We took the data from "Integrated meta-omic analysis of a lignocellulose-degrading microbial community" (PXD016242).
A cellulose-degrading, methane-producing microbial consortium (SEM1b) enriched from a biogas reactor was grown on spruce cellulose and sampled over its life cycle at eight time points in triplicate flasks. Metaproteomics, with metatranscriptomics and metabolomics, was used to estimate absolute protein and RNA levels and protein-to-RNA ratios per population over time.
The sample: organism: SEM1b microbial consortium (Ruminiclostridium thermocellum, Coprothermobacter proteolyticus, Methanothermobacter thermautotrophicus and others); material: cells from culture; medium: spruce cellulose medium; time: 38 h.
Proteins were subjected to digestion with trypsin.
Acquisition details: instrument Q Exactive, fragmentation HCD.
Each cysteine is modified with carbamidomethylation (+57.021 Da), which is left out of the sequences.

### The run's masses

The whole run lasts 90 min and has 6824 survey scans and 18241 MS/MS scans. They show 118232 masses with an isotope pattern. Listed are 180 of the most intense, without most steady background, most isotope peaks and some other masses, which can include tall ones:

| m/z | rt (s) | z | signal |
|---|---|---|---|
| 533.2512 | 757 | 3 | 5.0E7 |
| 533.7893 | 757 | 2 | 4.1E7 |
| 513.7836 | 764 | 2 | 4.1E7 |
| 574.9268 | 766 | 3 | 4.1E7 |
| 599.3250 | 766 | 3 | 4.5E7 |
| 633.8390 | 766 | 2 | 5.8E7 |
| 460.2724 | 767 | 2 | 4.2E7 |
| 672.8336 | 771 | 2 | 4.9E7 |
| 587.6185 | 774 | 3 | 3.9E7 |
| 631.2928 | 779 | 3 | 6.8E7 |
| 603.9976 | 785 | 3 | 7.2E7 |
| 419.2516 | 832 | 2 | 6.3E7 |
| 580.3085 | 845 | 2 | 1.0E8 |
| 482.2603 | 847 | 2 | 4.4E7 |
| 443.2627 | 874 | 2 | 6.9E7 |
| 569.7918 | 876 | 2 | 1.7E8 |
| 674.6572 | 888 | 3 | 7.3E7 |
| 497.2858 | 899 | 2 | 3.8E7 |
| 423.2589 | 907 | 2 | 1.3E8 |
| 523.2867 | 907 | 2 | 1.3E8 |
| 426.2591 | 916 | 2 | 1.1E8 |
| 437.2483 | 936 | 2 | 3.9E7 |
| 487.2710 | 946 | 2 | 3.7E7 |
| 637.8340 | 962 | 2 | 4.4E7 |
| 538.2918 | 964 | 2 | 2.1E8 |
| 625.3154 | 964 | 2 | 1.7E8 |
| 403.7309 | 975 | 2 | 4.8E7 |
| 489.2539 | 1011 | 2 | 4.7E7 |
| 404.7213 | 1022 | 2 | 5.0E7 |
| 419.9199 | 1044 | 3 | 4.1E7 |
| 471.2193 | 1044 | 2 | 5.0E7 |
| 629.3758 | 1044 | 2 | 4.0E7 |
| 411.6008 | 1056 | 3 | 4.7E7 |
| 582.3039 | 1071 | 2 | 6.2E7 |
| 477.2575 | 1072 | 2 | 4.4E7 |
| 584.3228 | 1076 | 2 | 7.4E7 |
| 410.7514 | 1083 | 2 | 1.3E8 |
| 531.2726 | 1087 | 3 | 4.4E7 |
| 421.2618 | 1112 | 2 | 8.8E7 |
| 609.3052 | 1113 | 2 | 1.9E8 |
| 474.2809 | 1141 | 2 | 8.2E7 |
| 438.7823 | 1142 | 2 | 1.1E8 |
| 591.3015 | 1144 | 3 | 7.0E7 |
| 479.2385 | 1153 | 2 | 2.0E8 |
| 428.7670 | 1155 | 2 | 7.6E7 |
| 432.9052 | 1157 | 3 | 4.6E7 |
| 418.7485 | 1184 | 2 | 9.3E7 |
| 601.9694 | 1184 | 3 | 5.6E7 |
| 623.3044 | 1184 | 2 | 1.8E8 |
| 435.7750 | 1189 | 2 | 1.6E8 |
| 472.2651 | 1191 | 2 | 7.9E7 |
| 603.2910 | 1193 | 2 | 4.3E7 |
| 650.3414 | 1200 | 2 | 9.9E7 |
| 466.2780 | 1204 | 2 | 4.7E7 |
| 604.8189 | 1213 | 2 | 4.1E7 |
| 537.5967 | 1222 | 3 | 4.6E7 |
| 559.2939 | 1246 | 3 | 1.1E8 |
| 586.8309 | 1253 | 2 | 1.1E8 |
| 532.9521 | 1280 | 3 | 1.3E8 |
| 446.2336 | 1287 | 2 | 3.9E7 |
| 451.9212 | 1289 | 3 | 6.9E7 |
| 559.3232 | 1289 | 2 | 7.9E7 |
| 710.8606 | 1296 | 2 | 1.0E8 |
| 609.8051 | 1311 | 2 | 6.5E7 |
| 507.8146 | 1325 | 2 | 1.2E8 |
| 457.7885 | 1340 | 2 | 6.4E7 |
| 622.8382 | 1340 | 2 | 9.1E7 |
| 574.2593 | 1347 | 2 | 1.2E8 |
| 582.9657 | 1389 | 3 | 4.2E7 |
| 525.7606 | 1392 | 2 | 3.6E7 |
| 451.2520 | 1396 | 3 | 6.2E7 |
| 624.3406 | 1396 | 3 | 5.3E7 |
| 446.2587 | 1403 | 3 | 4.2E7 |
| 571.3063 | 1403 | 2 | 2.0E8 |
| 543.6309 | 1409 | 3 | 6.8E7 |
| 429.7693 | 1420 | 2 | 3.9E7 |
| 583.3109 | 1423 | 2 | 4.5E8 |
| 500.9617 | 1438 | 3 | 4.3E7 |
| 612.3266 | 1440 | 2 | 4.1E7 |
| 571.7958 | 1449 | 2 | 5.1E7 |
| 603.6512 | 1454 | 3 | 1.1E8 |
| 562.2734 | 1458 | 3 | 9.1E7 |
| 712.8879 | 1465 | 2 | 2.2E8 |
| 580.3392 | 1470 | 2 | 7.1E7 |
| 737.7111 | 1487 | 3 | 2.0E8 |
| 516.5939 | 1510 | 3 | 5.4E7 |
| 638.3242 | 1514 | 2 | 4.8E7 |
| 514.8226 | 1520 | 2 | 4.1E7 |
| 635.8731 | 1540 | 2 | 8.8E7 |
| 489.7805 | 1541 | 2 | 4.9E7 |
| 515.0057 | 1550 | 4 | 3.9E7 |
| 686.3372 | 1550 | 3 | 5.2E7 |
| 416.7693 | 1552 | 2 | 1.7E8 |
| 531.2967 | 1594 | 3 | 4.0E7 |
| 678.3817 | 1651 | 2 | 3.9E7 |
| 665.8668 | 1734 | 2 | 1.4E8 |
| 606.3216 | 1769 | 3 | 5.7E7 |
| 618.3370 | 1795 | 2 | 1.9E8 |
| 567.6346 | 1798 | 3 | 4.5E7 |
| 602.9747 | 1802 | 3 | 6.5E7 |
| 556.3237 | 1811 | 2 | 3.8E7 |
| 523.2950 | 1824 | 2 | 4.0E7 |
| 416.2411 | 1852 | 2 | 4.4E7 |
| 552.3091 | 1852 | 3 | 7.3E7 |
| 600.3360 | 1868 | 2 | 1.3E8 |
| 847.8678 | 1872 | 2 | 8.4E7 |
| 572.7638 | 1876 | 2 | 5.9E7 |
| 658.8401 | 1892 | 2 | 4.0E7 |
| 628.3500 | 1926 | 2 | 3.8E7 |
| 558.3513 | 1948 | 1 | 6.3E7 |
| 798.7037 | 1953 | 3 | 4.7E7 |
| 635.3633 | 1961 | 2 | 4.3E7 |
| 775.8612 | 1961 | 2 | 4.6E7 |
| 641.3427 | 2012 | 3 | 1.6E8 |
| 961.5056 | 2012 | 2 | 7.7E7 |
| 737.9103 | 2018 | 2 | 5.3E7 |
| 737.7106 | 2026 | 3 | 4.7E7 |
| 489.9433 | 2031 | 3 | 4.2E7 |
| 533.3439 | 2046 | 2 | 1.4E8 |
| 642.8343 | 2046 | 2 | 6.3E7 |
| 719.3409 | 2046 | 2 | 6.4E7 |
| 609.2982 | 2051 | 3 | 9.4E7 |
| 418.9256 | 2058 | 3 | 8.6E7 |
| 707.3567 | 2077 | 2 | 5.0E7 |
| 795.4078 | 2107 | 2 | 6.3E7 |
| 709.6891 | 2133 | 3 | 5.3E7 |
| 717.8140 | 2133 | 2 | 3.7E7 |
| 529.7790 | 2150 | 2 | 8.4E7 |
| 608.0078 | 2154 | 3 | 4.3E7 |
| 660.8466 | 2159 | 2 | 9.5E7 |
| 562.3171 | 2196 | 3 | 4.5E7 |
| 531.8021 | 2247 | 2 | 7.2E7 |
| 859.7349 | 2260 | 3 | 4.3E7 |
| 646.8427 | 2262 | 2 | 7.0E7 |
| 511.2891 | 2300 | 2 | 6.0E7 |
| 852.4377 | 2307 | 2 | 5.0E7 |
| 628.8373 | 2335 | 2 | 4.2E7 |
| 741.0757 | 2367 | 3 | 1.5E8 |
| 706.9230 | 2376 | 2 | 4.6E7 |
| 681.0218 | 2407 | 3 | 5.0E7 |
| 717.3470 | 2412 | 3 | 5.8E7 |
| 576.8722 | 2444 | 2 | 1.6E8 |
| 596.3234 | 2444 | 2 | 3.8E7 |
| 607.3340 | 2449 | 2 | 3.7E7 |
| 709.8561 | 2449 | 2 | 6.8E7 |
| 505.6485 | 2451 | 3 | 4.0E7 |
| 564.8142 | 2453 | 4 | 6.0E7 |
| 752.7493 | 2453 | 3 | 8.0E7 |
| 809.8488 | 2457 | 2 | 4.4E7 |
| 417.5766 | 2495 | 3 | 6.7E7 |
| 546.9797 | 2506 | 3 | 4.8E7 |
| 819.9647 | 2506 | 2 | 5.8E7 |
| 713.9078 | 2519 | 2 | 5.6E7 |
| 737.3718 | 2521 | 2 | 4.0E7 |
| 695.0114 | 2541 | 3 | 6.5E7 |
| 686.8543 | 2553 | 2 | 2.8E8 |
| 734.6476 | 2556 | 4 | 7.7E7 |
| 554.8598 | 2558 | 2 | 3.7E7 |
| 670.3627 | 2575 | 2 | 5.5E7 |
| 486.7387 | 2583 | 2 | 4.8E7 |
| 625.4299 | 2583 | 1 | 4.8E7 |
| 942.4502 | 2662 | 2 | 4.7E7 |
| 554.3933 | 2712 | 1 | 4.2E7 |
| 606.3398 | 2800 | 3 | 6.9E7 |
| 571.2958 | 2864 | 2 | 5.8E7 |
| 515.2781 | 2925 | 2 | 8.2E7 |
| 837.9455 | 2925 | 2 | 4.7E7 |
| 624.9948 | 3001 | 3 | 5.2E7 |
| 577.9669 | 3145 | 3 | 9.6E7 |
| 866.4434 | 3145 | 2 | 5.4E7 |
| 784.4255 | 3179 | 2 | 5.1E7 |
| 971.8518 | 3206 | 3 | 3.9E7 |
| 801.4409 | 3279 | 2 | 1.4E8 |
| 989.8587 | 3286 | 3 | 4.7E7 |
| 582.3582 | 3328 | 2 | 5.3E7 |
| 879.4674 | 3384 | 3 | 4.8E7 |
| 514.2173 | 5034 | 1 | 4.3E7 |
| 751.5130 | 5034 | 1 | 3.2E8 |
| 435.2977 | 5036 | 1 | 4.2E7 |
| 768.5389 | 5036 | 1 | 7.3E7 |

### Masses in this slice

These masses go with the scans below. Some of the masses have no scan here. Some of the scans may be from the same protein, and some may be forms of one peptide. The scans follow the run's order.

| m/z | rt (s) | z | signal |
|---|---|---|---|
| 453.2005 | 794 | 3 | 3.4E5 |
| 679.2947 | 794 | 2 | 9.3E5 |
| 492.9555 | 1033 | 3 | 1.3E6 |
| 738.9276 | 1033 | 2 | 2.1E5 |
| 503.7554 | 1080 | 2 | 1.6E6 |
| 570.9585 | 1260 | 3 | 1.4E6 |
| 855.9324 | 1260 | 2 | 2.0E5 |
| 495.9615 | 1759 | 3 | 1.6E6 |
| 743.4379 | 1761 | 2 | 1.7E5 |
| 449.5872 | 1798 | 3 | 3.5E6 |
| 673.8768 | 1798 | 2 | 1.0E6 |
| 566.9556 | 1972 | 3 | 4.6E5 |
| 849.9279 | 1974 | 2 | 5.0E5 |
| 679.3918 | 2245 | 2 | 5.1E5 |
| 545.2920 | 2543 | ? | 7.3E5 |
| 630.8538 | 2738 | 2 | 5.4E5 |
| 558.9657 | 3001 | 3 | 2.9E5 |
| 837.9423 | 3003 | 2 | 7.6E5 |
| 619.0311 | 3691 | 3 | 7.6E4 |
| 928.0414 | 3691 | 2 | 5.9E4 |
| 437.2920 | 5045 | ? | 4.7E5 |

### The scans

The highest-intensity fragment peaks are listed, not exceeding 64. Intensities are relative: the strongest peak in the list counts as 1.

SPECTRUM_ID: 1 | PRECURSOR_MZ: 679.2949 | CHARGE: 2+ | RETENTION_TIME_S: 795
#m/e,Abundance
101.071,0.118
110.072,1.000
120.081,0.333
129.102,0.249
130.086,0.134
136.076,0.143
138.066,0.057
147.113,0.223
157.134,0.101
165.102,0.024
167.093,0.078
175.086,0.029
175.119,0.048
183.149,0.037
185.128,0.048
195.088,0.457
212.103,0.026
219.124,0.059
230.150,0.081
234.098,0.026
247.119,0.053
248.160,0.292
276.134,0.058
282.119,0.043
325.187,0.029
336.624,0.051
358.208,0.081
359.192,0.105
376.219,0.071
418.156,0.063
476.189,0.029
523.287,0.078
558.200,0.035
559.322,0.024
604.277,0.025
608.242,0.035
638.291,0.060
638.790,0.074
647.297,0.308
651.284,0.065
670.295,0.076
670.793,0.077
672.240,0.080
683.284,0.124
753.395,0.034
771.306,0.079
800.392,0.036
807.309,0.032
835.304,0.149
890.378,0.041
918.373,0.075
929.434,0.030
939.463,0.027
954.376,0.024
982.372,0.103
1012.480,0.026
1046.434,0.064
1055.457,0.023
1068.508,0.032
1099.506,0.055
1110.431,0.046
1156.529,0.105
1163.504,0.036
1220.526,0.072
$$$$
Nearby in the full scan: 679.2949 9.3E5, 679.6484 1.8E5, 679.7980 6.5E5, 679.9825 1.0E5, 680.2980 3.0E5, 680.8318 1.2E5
Peak assignments:
101.071  Q immonium
110.072  H immonium
120.081  F immonium
129.102  y1-H2O
130.086  y1-NH3
136.076  Y immonium
147.113  y1
167.093  a2
195.088  b2
230.150  y2-H2O
248.160  y2
276.134  int(FQ)
282.119  b3
336.624  b6(2+)
358.208  y3-H2O
359.192  y3-NH3
376.219  y3
418.156  b7(2+)
523.287  y4
558.200  b5
608.242  b6-CH4SO
647.297  parent-CH4SO(2+)
670.295  parent-H2O(2+)
670.793  parent-H2O(2+) iso1
672.240  b6
771.306  b7-CH4SO
800.392  y6
807.309  a7
835.304  b7
918.373  b8-CH4SO
929.434  y7
954.376  a8
982.372  b8
1012.480  y8-CH4SO
1046.434  b9-CH4SO
1099.506  y9-CH4SO
1110.431  b9
1156.529  y10-CH4SO
1163.504  y9
1220.526  y10
First choice: HGSM(+15.99)ENYFQTK (0.99)

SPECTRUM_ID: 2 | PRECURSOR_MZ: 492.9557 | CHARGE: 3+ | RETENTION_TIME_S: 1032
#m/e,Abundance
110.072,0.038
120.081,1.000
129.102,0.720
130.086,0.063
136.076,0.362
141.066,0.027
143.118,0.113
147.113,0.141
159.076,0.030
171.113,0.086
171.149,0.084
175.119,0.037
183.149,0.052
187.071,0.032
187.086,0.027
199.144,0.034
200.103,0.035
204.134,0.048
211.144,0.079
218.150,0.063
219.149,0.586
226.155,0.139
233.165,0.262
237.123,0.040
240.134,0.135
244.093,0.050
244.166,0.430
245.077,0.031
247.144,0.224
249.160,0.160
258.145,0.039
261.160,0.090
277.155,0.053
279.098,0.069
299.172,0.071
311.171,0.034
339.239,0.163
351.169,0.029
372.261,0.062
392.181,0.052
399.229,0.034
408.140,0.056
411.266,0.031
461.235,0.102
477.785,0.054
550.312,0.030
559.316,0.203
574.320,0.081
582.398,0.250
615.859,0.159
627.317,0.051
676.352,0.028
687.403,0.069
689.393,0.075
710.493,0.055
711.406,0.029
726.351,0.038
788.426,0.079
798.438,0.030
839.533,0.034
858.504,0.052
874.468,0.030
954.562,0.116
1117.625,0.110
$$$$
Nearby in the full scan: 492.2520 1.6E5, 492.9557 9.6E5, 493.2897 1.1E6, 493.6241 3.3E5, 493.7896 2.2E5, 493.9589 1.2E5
Peak assignments:
120.081  F immonium
129.102  y1-H2O
130.086  y1-NH3
136.076  Y immonium
147.113  y1
183.149  int(PI-CO)
211.144  int(PI)
219.149  a2
226.155  y2-H2O
233.165  int(FI-CO)
240.134  int(EK-H2O)
244.166  y2
245.077  int(DE)
247.144  b2
249.160  int(IY-CO)
258.145  int(EK)
261.160  int(FI)
277.155  int(IY)
279.098  int(YD)
339.239  int(KPI)
372.261  y3
392.181  int(IYD)
408.140  int(YDE)
411.266  y7-H2O(2+)
477.785  y8(2+)
550.312  y9-H2O(2+)
559.316  y9(2+)
582.398  y5
615.859  y10(2+)
689.393  y11(2+)
710.493  y6
839.533  y7
954.562  y8
1117.625  y9
First choice: VFIYDEKPIKPK (0.99)

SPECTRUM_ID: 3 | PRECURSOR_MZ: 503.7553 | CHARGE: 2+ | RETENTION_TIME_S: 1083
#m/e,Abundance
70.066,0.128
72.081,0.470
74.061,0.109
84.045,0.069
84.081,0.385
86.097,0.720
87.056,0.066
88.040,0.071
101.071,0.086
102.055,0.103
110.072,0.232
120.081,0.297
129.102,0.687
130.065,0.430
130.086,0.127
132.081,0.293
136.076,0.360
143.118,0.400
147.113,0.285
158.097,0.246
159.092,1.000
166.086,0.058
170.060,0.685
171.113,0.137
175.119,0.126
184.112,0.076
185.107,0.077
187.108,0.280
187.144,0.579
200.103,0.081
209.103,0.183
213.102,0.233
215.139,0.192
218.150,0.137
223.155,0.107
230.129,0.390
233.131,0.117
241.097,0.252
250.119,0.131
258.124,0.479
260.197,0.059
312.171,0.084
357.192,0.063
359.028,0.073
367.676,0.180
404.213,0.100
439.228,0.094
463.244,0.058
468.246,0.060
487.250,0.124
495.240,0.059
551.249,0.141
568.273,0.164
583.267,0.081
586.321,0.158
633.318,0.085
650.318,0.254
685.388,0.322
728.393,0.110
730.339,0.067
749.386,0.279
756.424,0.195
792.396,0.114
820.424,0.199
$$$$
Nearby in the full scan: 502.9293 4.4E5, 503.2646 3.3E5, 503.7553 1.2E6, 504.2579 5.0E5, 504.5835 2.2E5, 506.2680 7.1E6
Peak assignments:
72.081  V immonium
84.045  E-H2O immonium
84.081  K-NH3 immonium
102.055  E immonium
129.102  y1-H2O
130.086  y1-NH3
147.113  y1
159.092  W immonium
218.150  y2
230.129  a2
258.124  b2
357.192  b3
404.213  y4
487.250  y5-CH4SO
495.240  parent-NH3(2+)
551.249  y5
586.321  y6-CH4SO
650.318  y6
685.388  y7-CH4SO
749.386  y7
756.424  y8-CH4SO
820.424  y8
First choice: WAVVM(+15.99)GEAK (0.99)

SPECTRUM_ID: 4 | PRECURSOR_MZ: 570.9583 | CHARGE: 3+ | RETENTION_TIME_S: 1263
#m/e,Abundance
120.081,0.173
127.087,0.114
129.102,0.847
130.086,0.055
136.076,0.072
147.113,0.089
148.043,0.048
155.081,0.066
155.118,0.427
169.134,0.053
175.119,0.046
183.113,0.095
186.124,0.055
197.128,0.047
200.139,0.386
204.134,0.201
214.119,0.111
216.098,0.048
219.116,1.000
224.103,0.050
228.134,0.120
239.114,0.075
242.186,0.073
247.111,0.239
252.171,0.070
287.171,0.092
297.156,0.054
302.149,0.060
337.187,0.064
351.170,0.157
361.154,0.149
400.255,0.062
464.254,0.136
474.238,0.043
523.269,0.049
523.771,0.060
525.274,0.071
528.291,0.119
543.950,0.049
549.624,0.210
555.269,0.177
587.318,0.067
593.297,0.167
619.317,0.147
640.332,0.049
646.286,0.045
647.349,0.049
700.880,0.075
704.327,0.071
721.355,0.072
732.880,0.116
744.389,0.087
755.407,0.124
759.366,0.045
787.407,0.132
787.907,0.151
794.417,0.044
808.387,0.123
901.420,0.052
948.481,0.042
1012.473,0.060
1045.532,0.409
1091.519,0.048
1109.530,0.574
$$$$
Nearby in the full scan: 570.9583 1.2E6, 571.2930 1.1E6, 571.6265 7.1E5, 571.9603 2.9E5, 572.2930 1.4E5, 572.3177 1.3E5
Peak assignments:
120.081  F immonium
127.087  int(PG-CO)
129.102  y1-H2O
130.086  y1-NH3
147.113  y1
155.081  int(PG)
183.113  b2-CH4SO
186.124  y2-H2O
200.139  int(NI-CO)
204.134  y2
214.119  int(VN)
216.098  int(SQ)
219.116  a2
228.134  int(NI)
242.186  int(IK)
247.111  b2
287.171  y3-CH4SO
297.156  y5(2+)
302.149  int(PGF)
351.170  y3
361.154  b3
400.255  y4-CH4SO
464.254  y4
474.238  b4
523.269  y10-CH4SO(2+)
523.771  y10-CH4SO(2+) iso1
549.624  parent-CH4SO(3+)
555.269  y10(2+)
587.318  y11-CH4SO(2+)
593.297  y5
619.317  y11(2+)
646.286  int(PGFSQE)
700.880  y13-CH4SO(2+)
704.327  y6-NH3
721.355  y6
732.880  y13(2+)
744.389  y7-CH4SO
808.387  y7
948.481  y9-CH4SO
1012.473  y9
1045.532  y10-CH4SO
1091.519  y10-H2O
1109.530  y10
First choice: M(+15.99)VNIKPGFSQELM(+15.99)GK (0.99)

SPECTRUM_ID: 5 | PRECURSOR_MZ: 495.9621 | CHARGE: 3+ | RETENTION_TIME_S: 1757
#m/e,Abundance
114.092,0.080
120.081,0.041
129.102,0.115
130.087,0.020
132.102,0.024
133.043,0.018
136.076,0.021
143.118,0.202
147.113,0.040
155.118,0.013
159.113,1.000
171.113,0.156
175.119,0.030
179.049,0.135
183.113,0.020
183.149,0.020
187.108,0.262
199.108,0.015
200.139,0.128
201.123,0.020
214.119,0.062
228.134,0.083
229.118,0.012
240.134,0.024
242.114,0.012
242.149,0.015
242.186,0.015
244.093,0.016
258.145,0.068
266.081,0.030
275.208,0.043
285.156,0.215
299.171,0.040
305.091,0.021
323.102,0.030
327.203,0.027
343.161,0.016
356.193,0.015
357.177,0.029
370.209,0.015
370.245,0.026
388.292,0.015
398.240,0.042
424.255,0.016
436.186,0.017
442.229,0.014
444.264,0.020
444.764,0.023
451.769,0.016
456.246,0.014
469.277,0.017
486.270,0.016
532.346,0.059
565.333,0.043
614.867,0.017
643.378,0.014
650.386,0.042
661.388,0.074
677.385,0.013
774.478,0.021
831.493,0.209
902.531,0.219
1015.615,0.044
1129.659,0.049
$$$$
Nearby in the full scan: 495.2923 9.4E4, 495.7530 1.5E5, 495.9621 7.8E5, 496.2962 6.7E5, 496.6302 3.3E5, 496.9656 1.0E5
Peak assignments:
129.102  y1-H2O
130.087  y1-NH3
143.118  int(VA-CO)
147.113  y1
159.113  a2
171.113  int(VA)
183.113  int(SL-H2O)
187.108  b2
200.139  int(NL-CO)
201.123  int(SL)
214.119  int(VN)
228.134  int(NL)
240.134  b3-H2O
242.149  int(LAG)
242.186  int(LK)
258.145  b3
275.208  y2
285.156  int(AVN)
299.171  int(NLA)
327.203  int(VNL)
356.193  int(NLAG)
357.177  int(GIEG)
388.292  y3
398.240  int(AVNL)
451.769  y9(2+)
532.346  y5
565.333  y11(2+)
614.867  y12(2+)
643.378  y6-H2O
650.386  y13(2+)
661.388  y6
774.478  y7
831.493  y8
902.531  y9
1015.615  y10
1129.659  y11
First choice: SVAVNLAGIEGSLKK (0.99)

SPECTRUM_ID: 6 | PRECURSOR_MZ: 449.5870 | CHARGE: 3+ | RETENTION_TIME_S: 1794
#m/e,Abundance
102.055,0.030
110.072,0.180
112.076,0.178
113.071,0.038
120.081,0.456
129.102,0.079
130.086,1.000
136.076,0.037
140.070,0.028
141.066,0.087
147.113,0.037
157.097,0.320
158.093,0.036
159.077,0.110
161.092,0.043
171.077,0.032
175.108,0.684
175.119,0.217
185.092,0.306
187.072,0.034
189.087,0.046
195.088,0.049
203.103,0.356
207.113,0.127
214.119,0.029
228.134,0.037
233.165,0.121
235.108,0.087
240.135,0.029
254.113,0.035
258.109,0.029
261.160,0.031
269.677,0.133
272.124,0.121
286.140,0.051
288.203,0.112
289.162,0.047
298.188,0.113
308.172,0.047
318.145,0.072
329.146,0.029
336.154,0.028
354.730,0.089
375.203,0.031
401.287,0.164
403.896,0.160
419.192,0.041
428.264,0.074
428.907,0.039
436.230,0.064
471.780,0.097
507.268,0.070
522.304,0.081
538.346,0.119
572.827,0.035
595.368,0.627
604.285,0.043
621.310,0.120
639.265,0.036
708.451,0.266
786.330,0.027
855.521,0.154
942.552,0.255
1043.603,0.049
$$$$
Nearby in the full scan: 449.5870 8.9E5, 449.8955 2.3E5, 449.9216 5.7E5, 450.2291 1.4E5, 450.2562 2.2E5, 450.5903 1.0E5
Peak assignments:
110.072  H immonium
120.081  F immonium
158.093  y1-NH3
161.092  int(TS-CO)
171.077  int(TS-H2O)
175.108  a2
175.119  y1
185.092  b2-H2O
189.087  int(TS)
195.088  int(GH)
203.103  b2
207.113  int(SF-CO)
235.108  int(SF)
261.160  y4-NH3(2+)
269.677  y4(2+)
286.140  b3-H2O
288.203  y2
298.188  y5(2+)
308.172  int(IGH)
318.145  int(TSF-H2O)
336.154  int(TSF)
354.730  y6(2+)
401.287  y3
428.264  y7(2+)
471.780  y8(2+)
522.304  y9(2+)
538.346  y4
572.827  y10(2+)
595.368  y5
708.451  y6
855.521  y7
942.552  y8
1043.603  y9
First choice: TTTTSFIGHLLR (0.99)

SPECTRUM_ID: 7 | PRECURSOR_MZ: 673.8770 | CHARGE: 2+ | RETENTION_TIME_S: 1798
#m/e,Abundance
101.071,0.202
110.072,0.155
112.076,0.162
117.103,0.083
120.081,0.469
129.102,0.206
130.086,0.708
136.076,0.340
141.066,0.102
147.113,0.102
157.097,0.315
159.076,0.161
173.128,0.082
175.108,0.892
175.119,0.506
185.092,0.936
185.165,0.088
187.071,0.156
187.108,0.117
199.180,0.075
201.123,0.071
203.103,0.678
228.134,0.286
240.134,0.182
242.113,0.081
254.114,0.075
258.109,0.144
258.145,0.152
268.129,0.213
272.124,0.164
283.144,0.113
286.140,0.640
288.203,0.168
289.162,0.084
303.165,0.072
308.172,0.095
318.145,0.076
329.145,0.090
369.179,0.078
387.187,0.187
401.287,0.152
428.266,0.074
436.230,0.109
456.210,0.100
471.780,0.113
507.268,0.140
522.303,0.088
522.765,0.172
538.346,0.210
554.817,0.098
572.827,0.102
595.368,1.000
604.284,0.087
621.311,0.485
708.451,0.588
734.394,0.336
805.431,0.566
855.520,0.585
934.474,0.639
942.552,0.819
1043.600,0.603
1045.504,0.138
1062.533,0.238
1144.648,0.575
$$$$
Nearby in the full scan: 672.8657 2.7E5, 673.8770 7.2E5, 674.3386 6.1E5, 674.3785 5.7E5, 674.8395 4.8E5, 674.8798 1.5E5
Same neutral mass as scan 6, in a different charge state and at about the same time. Shared peaks include scan 6's y6, y7, y7(2+), y8, y8(2+), y9, y9(2+) and y10(2+).
Peak assignments:
110.072  H immonium
120.081  F immonium
175.108  a2
175.119  y1
185.092  b2-H2O
203.103  b2
286.140  b3-H2O
288.203  y2
308.172  int(IGH)
387.187  b4-H2O
401.287  y3
428.266  y7(2+)
471.780  y8(2+)
522.303  y9(2+)
538.346  y4
572.827  y10(2+)
595.368  y5
708.451  y6
855.520  y7
942.552  y8
1043.600  y9
1144.648  y10
First choice: TTTTSFIGHLLR (0.99)

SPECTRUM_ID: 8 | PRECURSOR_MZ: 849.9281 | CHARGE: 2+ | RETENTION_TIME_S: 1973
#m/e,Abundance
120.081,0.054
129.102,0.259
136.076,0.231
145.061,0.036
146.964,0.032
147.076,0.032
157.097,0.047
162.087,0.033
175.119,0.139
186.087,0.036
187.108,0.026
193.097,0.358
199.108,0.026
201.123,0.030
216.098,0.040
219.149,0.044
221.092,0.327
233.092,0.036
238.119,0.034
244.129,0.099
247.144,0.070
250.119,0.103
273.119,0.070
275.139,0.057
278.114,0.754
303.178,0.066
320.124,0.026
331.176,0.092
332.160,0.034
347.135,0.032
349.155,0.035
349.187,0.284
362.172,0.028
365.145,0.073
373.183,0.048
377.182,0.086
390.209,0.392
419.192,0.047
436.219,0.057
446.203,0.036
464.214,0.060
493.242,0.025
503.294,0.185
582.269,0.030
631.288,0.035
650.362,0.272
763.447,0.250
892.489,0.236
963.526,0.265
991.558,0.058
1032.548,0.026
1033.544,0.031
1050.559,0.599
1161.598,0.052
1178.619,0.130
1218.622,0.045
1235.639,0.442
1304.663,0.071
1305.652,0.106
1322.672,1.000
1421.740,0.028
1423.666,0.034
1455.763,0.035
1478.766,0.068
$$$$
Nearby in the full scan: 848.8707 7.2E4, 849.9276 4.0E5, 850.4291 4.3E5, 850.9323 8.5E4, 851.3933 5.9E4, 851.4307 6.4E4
Peak assignments:
120.081  F immonium
129.102  int(GV-CO)
136.076  Y immonium
145.061  int(SG)
157.097  int(GV)
175.119  y1
186.087  int(GQ)
187.108  int(VS)
193.097  a2
201.123  int(IS)
216.098  int(QS)
221.092  b2
244.129  int(GVS)
250.119  a3
273.119  int(SGQ)
278.114  b3
303.178  y2
349.187  a4
373.183  y3-NH3
377.182  b4
390.209  y3
436.219  a5
446.203  b5-H2O
464.214  b5
503.294  y4
631.288  b7-H2O
650.362  y5
763.447  y6
892.489  y7
963.526  y8
1032.548  y9-H2O
1033.544  y9-H2O iso1
1050.559  y9
1161.598  y10-NH3
1178.619  y10
1218.622  y11-NH3
1235.639  y11
1304.663  y12-H2O
1305.652  y12-NH3
1322.672  y12
1421.740  y13
1478.766  y14
First choice: GYGVSGQSAELFISQR (0.99)

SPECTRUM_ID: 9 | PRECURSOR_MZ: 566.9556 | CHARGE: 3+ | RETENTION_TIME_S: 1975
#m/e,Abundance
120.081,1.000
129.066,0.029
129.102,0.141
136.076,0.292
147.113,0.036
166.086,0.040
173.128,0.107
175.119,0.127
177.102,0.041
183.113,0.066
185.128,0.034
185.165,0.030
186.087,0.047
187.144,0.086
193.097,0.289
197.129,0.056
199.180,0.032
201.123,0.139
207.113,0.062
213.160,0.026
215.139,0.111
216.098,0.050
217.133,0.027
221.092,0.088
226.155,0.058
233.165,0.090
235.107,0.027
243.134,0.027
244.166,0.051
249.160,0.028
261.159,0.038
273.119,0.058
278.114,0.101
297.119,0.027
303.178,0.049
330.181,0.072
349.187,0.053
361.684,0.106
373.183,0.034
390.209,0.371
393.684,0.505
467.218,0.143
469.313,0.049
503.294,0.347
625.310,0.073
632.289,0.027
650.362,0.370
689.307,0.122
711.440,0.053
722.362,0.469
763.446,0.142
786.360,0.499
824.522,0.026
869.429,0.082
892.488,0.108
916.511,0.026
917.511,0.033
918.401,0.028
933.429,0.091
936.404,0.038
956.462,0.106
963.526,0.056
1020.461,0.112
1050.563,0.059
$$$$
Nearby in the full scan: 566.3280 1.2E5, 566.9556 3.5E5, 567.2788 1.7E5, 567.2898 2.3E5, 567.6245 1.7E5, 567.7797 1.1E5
The same neutral mass as scan 8, at another charge and at about the same time. The peaks in common include that scan's y2, y3, y4, y5, y6, y7, y8 and y9.
Peak assignments:
120.081  F immonium
136.076  Y immonium
173.128  int(IS-CO)
175.119  y1
183.113  int(IS-H2O)
186.087  int(GQ)
193.097  a2
201.123  int(IS)
215.139  int(EL-CO)
216.098  int(QS)
221.092  b2
233.165  int(LF-CO)
243.134  int(EL)
261.159  int(LF)
273.119  int(SGQ)
278.114  b3
303.178  y2
373.183  y3-NH3
390.209  y3
503.294  y4
650.362  y5
763.446  y6
892.488  y7
918.401  b10-H2O
936.404  b10
963.526  y8
1050.563  y9
First choice: GYGVSGQSAELFISQR (0.99)

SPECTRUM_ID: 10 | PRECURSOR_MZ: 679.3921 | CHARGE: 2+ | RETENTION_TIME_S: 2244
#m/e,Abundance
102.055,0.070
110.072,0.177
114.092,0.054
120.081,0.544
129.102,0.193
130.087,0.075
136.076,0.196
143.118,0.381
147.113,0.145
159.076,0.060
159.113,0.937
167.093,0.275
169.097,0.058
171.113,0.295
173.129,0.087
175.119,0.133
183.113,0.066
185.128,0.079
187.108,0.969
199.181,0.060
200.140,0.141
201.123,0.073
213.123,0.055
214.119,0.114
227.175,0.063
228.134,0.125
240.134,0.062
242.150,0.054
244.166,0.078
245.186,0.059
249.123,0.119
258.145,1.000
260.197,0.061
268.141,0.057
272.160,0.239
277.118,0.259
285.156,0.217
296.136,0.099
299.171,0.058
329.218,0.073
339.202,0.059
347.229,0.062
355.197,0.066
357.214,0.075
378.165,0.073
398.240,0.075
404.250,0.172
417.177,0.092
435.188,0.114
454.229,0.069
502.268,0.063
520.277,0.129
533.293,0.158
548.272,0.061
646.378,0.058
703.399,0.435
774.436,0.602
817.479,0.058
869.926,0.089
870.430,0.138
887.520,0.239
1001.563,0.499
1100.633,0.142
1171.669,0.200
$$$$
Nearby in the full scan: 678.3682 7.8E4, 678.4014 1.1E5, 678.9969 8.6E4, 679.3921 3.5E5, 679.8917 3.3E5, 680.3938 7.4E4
Against scan 5, this peptide measures about 128.09 Da lighter. Shared peaks include that scan's b2, b3 and y1. Moved by the same mass: that scan's y3 to 260.197 (y2 here), y5 to 404.250 (y4 here), y6 to 533.293 (y5 here), y7 to 646.378 (y6 here), y8 to 703.399 (y7 here).
Peak assignments:
102.055  E immonium
129.102  y1-H2O
130.087  y1-NH3
143.118  int(VA-CO)
147.113  y1
159.113  a2
169.097  b2-H2O
171.113  int(VA)
173.129  int(SL-CO)
183.113  int(SL-H2O)
185.128  int(LA)
187.108  b2
200.140  int(NL-CO)
201.123  int(SL)
214.119  int(VN)
228.134  int(NL)
240.134  b3-H2O
242.150  int(LAG)
258.145  b3
260.197  y2
285.156  int(AVN)
299.171  int(NLA)
329.218  y3-H2O
339.202  b4-H2O
347.229  y3
357.214  b4
398.240  int(AVNL)
404.250  y4
454.229  b5-NH3
533.293  y5
646.378  y6
703.399  y7
774.436  y8
887.520  y9
1001.563  y10
1100.633  y11
1171.669  y12
First choice: SVAVNLAGIEGSLK (0.99)

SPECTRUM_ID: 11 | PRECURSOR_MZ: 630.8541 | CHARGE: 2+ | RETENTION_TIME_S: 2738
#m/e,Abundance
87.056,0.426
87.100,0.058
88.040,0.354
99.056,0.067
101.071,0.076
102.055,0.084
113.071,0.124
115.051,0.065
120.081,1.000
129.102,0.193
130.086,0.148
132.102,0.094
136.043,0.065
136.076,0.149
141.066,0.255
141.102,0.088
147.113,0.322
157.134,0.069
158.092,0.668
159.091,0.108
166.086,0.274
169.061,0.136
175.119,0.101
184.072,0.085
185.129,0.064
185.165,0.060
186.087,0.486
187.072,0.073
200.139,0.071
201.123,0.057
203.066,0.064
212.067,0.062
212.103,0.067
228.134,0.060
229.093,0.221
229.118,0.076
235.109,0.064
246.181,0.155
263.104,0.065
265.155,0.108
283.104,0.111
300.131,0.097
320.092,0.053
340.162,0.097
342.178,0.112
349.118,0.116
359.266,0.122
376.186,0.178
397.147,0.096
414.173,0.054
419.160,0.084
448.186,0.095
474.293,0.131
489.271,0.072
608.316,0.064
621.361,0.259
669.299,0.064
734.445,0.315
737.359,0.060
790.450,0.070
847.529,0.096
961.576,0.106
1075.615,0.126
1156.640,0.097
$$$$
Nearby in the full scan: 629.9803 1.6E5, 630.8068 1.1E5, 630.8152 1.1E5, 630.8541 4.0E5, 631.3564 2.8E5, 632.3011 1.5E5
Peak assignments:
87.056  a1
88.040  D immonium
120.081  F immonium
129.102  y1-H2O
130.086  y1-NH3
147.113  y1
158.092  a2
169.061  b2-NH3
186.087  b2
200.139  int(NL-CO)
201.123  int(DL-CO)
228.134  int(NL)
229.093  int(NN)
229.118  int(DL)
235.109  int(FD-CO)
246.181  y2
263.104  int(FD)
283.104  b3-NH3
300.131  b3
342.178  int(NNL)
359.266  y3
376.186  int(LFD)
397.147  b4-NH3
414.173  b4
474.293  y4
489.271  int(LLFD)
621.361  y5
734.445  y6
847.529  y7
961.576  y8
1075.615  y9
First choice: NANNLLFDLVK (0.99)

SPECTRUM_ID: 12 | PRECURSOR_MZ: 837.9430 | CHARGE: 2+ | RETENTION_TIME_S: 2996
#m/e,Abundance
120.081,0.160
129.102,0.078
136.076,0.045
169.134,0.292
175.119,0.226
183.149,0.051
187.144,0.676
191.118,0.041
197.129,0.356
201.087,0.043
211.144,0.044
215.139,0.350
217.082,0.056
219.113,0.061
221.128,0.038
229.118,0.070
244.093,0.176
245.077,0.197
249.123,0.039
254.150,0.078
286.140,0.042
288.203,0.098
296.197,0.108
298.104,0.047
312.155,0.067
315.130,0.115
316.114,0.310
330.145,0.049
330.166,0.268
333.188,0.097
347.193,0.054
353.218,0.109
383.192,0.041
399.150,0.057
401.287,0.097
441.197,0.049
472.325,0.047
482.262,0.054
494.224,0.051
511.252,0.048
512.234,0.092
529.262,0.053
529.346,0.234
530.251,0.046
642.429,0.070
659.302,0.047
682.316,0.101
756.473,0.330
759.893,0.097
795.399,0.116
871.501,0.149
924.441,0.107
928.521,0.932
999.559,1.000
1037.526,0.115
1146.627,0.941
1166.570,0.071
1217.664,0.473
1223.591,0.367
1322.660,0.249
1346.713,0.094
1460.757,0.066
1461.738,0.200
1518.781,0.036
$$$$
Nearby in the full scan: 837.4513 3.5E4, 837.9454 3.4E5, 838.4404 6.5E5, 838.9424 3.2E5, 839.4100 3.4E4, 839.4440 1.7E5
Peak assignments:
120.081  F immonium
129.102  a2
175.119  y1
254.150  b3
333.188  y3
353.218  b4
682.316  y6
759.893  y14(2+)
795.399  y7
924.441  y8
1037.526  y9
1166.570  y10
1223.591  y11
1322.660  y12
1518.781  y14
First choice: GVPVVGELELSFDASR (0.99)

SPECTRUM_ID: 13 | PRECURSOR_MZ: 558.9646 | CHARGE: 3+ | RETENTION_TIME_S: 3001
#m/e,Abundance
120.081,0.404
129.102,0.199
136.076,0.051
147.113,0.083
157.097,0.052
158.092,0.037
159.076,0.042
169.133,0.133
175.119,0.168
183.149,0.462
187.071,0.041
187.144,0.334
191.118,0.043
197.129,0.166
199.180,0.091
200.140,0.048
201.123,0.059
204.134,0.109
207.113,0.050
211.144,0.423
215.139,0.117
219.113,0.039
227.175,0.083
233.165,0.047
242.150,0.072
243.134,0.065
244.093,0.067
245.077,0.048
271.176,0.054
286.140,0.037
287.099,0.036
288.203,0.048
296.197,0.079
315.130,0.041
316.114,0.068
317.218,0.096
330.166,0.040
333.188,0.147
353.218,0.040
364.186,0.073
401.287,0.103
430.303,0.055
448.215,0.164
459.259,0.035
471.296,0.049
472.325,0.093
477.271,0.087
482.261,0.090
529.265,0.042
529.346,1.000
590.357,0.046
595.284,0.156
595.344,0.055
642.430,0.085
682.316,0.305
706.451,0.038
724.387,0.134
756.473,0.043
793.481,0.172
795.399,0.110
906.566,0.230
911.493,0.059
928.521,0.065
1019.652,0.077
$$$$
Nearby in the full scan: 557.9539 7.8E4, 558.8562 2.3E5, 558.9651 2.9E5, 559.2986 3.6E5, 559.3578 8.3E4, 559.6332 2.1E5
Same neutral mass as scan 12, in a different charge state and at about the same time. The peaks in common include that scan's b4, y1, y3, y6 and y7.
Peak assignments:
120.081  F immonium
129.102  a2
157.097  b2
158.092  y1-NH3
175.119  y1
286.140  int(VGE)
296.197  int(VPV)
330.166  int(ELS)
333.188  y3
353.218  b4
448.215  y4
482.261  int(PVVGE)
595.284  y5
595.344  int(PVVGEL)
682.316  y6
795.399  y7
First choice: GVPVVGELELSFDASR (0.99)

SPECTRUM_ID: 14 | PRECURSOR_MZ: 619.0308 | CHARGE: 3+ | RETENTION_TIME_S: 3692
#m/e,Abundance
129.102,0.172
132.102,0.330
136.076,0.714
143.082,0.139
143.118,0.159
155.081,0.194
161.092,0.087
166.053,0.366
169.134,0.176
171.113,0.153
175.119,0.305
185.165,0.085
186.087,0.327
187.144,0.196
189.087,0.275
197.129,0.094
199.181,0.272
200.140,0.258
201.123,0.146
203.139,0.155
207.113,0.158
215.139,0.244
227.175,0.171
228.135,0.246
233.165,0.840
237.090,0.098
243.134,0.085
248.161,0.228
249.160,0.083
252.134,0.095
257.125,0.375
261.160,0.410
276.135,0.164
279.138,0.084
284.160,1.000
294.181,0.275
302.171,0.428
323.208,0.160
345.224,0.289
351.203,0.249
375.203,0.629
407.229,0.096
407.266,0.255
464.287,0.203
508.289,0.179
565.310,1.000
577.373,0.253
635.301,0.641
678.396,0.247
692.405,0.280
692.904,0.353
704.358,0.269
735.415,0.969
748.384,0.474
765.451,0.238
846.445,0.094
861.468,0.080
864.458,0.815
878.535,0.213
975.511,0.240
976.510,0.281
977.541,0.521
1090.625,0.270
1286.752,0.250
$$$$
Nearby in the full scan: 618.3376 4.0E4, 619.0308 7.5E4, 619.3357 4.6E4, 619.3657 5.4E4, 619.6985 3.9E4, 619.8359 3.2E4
Peak assignments:
136.076  Y immonium
143.118  int(LG-CO)
155.081  int(GP)
161.092  a2
169.134  int(PV-CO)
171.113  int(LG)
175.119  y1
187.144  int(TL-CO)
189.087  b2
197.129  int(PV)
199.181  int(LL-CO)
215.139  int(TL)
227.175  int(LL)
228.135  int(GLG)
243.134  int(LE)
252.134  int(GPP)
284.160  b3-H2O
294.181  int(PPV)
302.171  b3
345.224  y3
351.203  int(GPPV)
407.266  int(PPVL)
508.289  y4
565.310  y5
678.396  y6
692.405  y13(2+)
692.904  y13(2+) iso1
735.415  y7
765.451  b8
846.445  y8-H2O
864.458  y8
878.535  b9
977.541  y9
1090.625  y10
1286.752  y12
First choice: STLLGPPVLLEGLGYGLR (0.99)

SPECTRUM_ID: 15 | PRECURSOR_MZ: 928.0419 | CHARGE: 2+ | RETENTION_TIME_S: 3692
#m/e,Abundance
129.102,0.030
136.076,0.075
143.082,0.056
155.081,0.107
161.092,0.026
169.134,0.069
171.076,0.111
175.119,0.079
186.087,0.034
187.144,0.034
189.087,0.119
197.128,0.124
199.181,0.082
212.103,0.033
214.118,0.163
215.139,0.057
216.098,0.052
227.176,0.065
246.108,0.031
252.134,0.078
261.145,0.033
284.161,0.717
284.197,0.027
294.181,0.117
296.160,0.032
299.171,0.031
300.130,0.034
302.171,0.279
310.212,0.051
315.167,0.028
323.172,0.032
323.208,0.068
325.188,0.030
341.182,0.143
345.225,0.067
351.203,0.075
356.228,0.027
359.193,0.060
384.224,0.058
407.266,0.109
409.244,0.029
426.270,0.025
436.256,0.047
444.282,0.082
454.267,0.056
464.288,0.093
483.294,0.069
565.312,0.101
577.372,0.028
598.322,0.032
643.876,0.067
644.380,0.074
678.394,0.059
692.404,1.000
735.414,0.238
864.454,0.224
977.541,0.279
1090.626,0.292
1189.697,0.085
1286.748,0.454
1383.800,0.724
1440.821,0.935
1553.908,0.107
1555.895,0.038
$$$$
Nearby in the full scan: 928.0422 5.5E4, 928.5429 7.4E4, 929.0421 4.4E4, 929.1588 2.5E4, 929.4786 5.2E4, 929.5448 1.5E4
Same neutral mass as scan 14, in a different charge state and at about the same time. Recurring here: that scan's y5, y6, y7, y8, y9, y10, y12 and y13(2+).
Peak assignments:
136.076  Y immonium
155.081  int(GP)
161.092  a2
169.134  int(PV-CO)
171.076  b2-H2O
175.119  y1
187.144  int(TL-CO)
189.087  b2
197.128  int(PV)
199.181  int(LL-CO)
215.139  int(TL)
227.176  int(LL)
252.134  int(GPP)
284.161  b3-H2O
284.197  int(LLG)
294.181  int(PPV)
302.171  b3
310.212  int(PVL)
345.225  y3
351.203  int(GPPV)
407.266  int(PPVL)
454.267  b5-H2O
565.312  y5
643.876  y12(2+)
644.380  y12(2+) iso1
678.394  y6
692.404  y13(2+)
735.414  y7
864.454  y8
977.541  y9
1090.626  y10
1189.697  y11
1286.748  y12
1383.800  y13
1440.821  y14
1553.908  y15
First choice: STLLGPPVLLEGLGYGLR (0.99)

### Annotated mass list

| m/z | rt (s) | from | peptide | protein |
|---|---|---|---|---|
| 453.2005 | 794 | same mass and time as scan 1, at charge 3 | HGSM(+15.99)ENYFQTK | murD |
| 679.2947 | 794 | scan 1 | HGSM(+15.99)ENYFQTK | murD |
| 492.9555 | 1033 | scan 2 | VFIYDEKPIKPK | murD |
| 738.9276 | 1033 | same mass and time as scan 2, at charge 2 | VFIYDEKPIKPK | murD |
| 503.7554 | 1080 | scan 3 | WAVVM(+15.99)GEAK | murD |
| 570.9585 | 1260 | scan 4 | M(+15.99)VNIKPGFSQELM(+15.99)GK | murD |
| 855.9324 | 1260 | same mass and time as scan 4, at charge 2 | M(+15.99)VNIKPGFSQELM(+15.99)GK | murD |
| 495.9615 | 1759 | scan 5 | SVAVNLAGIEGSLKK | mrtB |
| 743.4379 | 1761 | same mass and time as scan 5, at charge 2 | SVAVNLAGIEGSLKK | mrtB |
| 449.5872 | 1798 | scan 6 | TTTTSFIGHLLR | murD |
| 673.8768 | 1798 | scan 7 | TTTTSFIGHLLR | murD |
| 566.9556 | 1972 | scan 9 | GYGVSGQSAELFISQR | murD |
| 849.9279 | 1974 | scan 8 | GYGVSGQSAELFISQR | murD |
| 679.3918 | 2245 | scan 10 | SVAVNLAGIEGSLK | mrtB |
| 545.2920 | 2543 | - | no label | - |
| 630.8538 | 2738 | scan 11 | NANNLLFDLVK | mrtB |
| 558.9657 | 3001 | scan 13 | GVPVVGELELSFDASR | murD |
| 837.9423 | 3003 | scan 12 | GVPVVGELELSFDASR | murD |
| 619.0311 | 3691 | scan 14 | STLLGPPVLLEGLGYGLR | mrtB |
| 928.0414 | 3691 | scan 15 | STLLGPPVLLEGLGYGLR | mrtB |
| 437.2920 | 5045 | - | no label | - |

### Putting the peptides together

- Scans 1, 2, 3, 4, 6, 7, 8, 9, 12 and 13: 7 peptides of UDP-N-acetylmuramoylalanine--D-glutamate ligase (murD, B5Y8C5, Coprothermobacter proteolyticus). These scans cover residues 1-15, 21-36, 40-51, 87-102, 116-127, 189-199 and 366-374 of its 441 residues.
- Scans 5, 10, 11, 14 and 15: 4 peptides of Methyl-coenzyme M reductase II subunit beta (mrtB, P21111, Methanothermobacter thermautotrophicus). These scans cover residues 45-59, 176-193 and 247-257 of its 443 residues.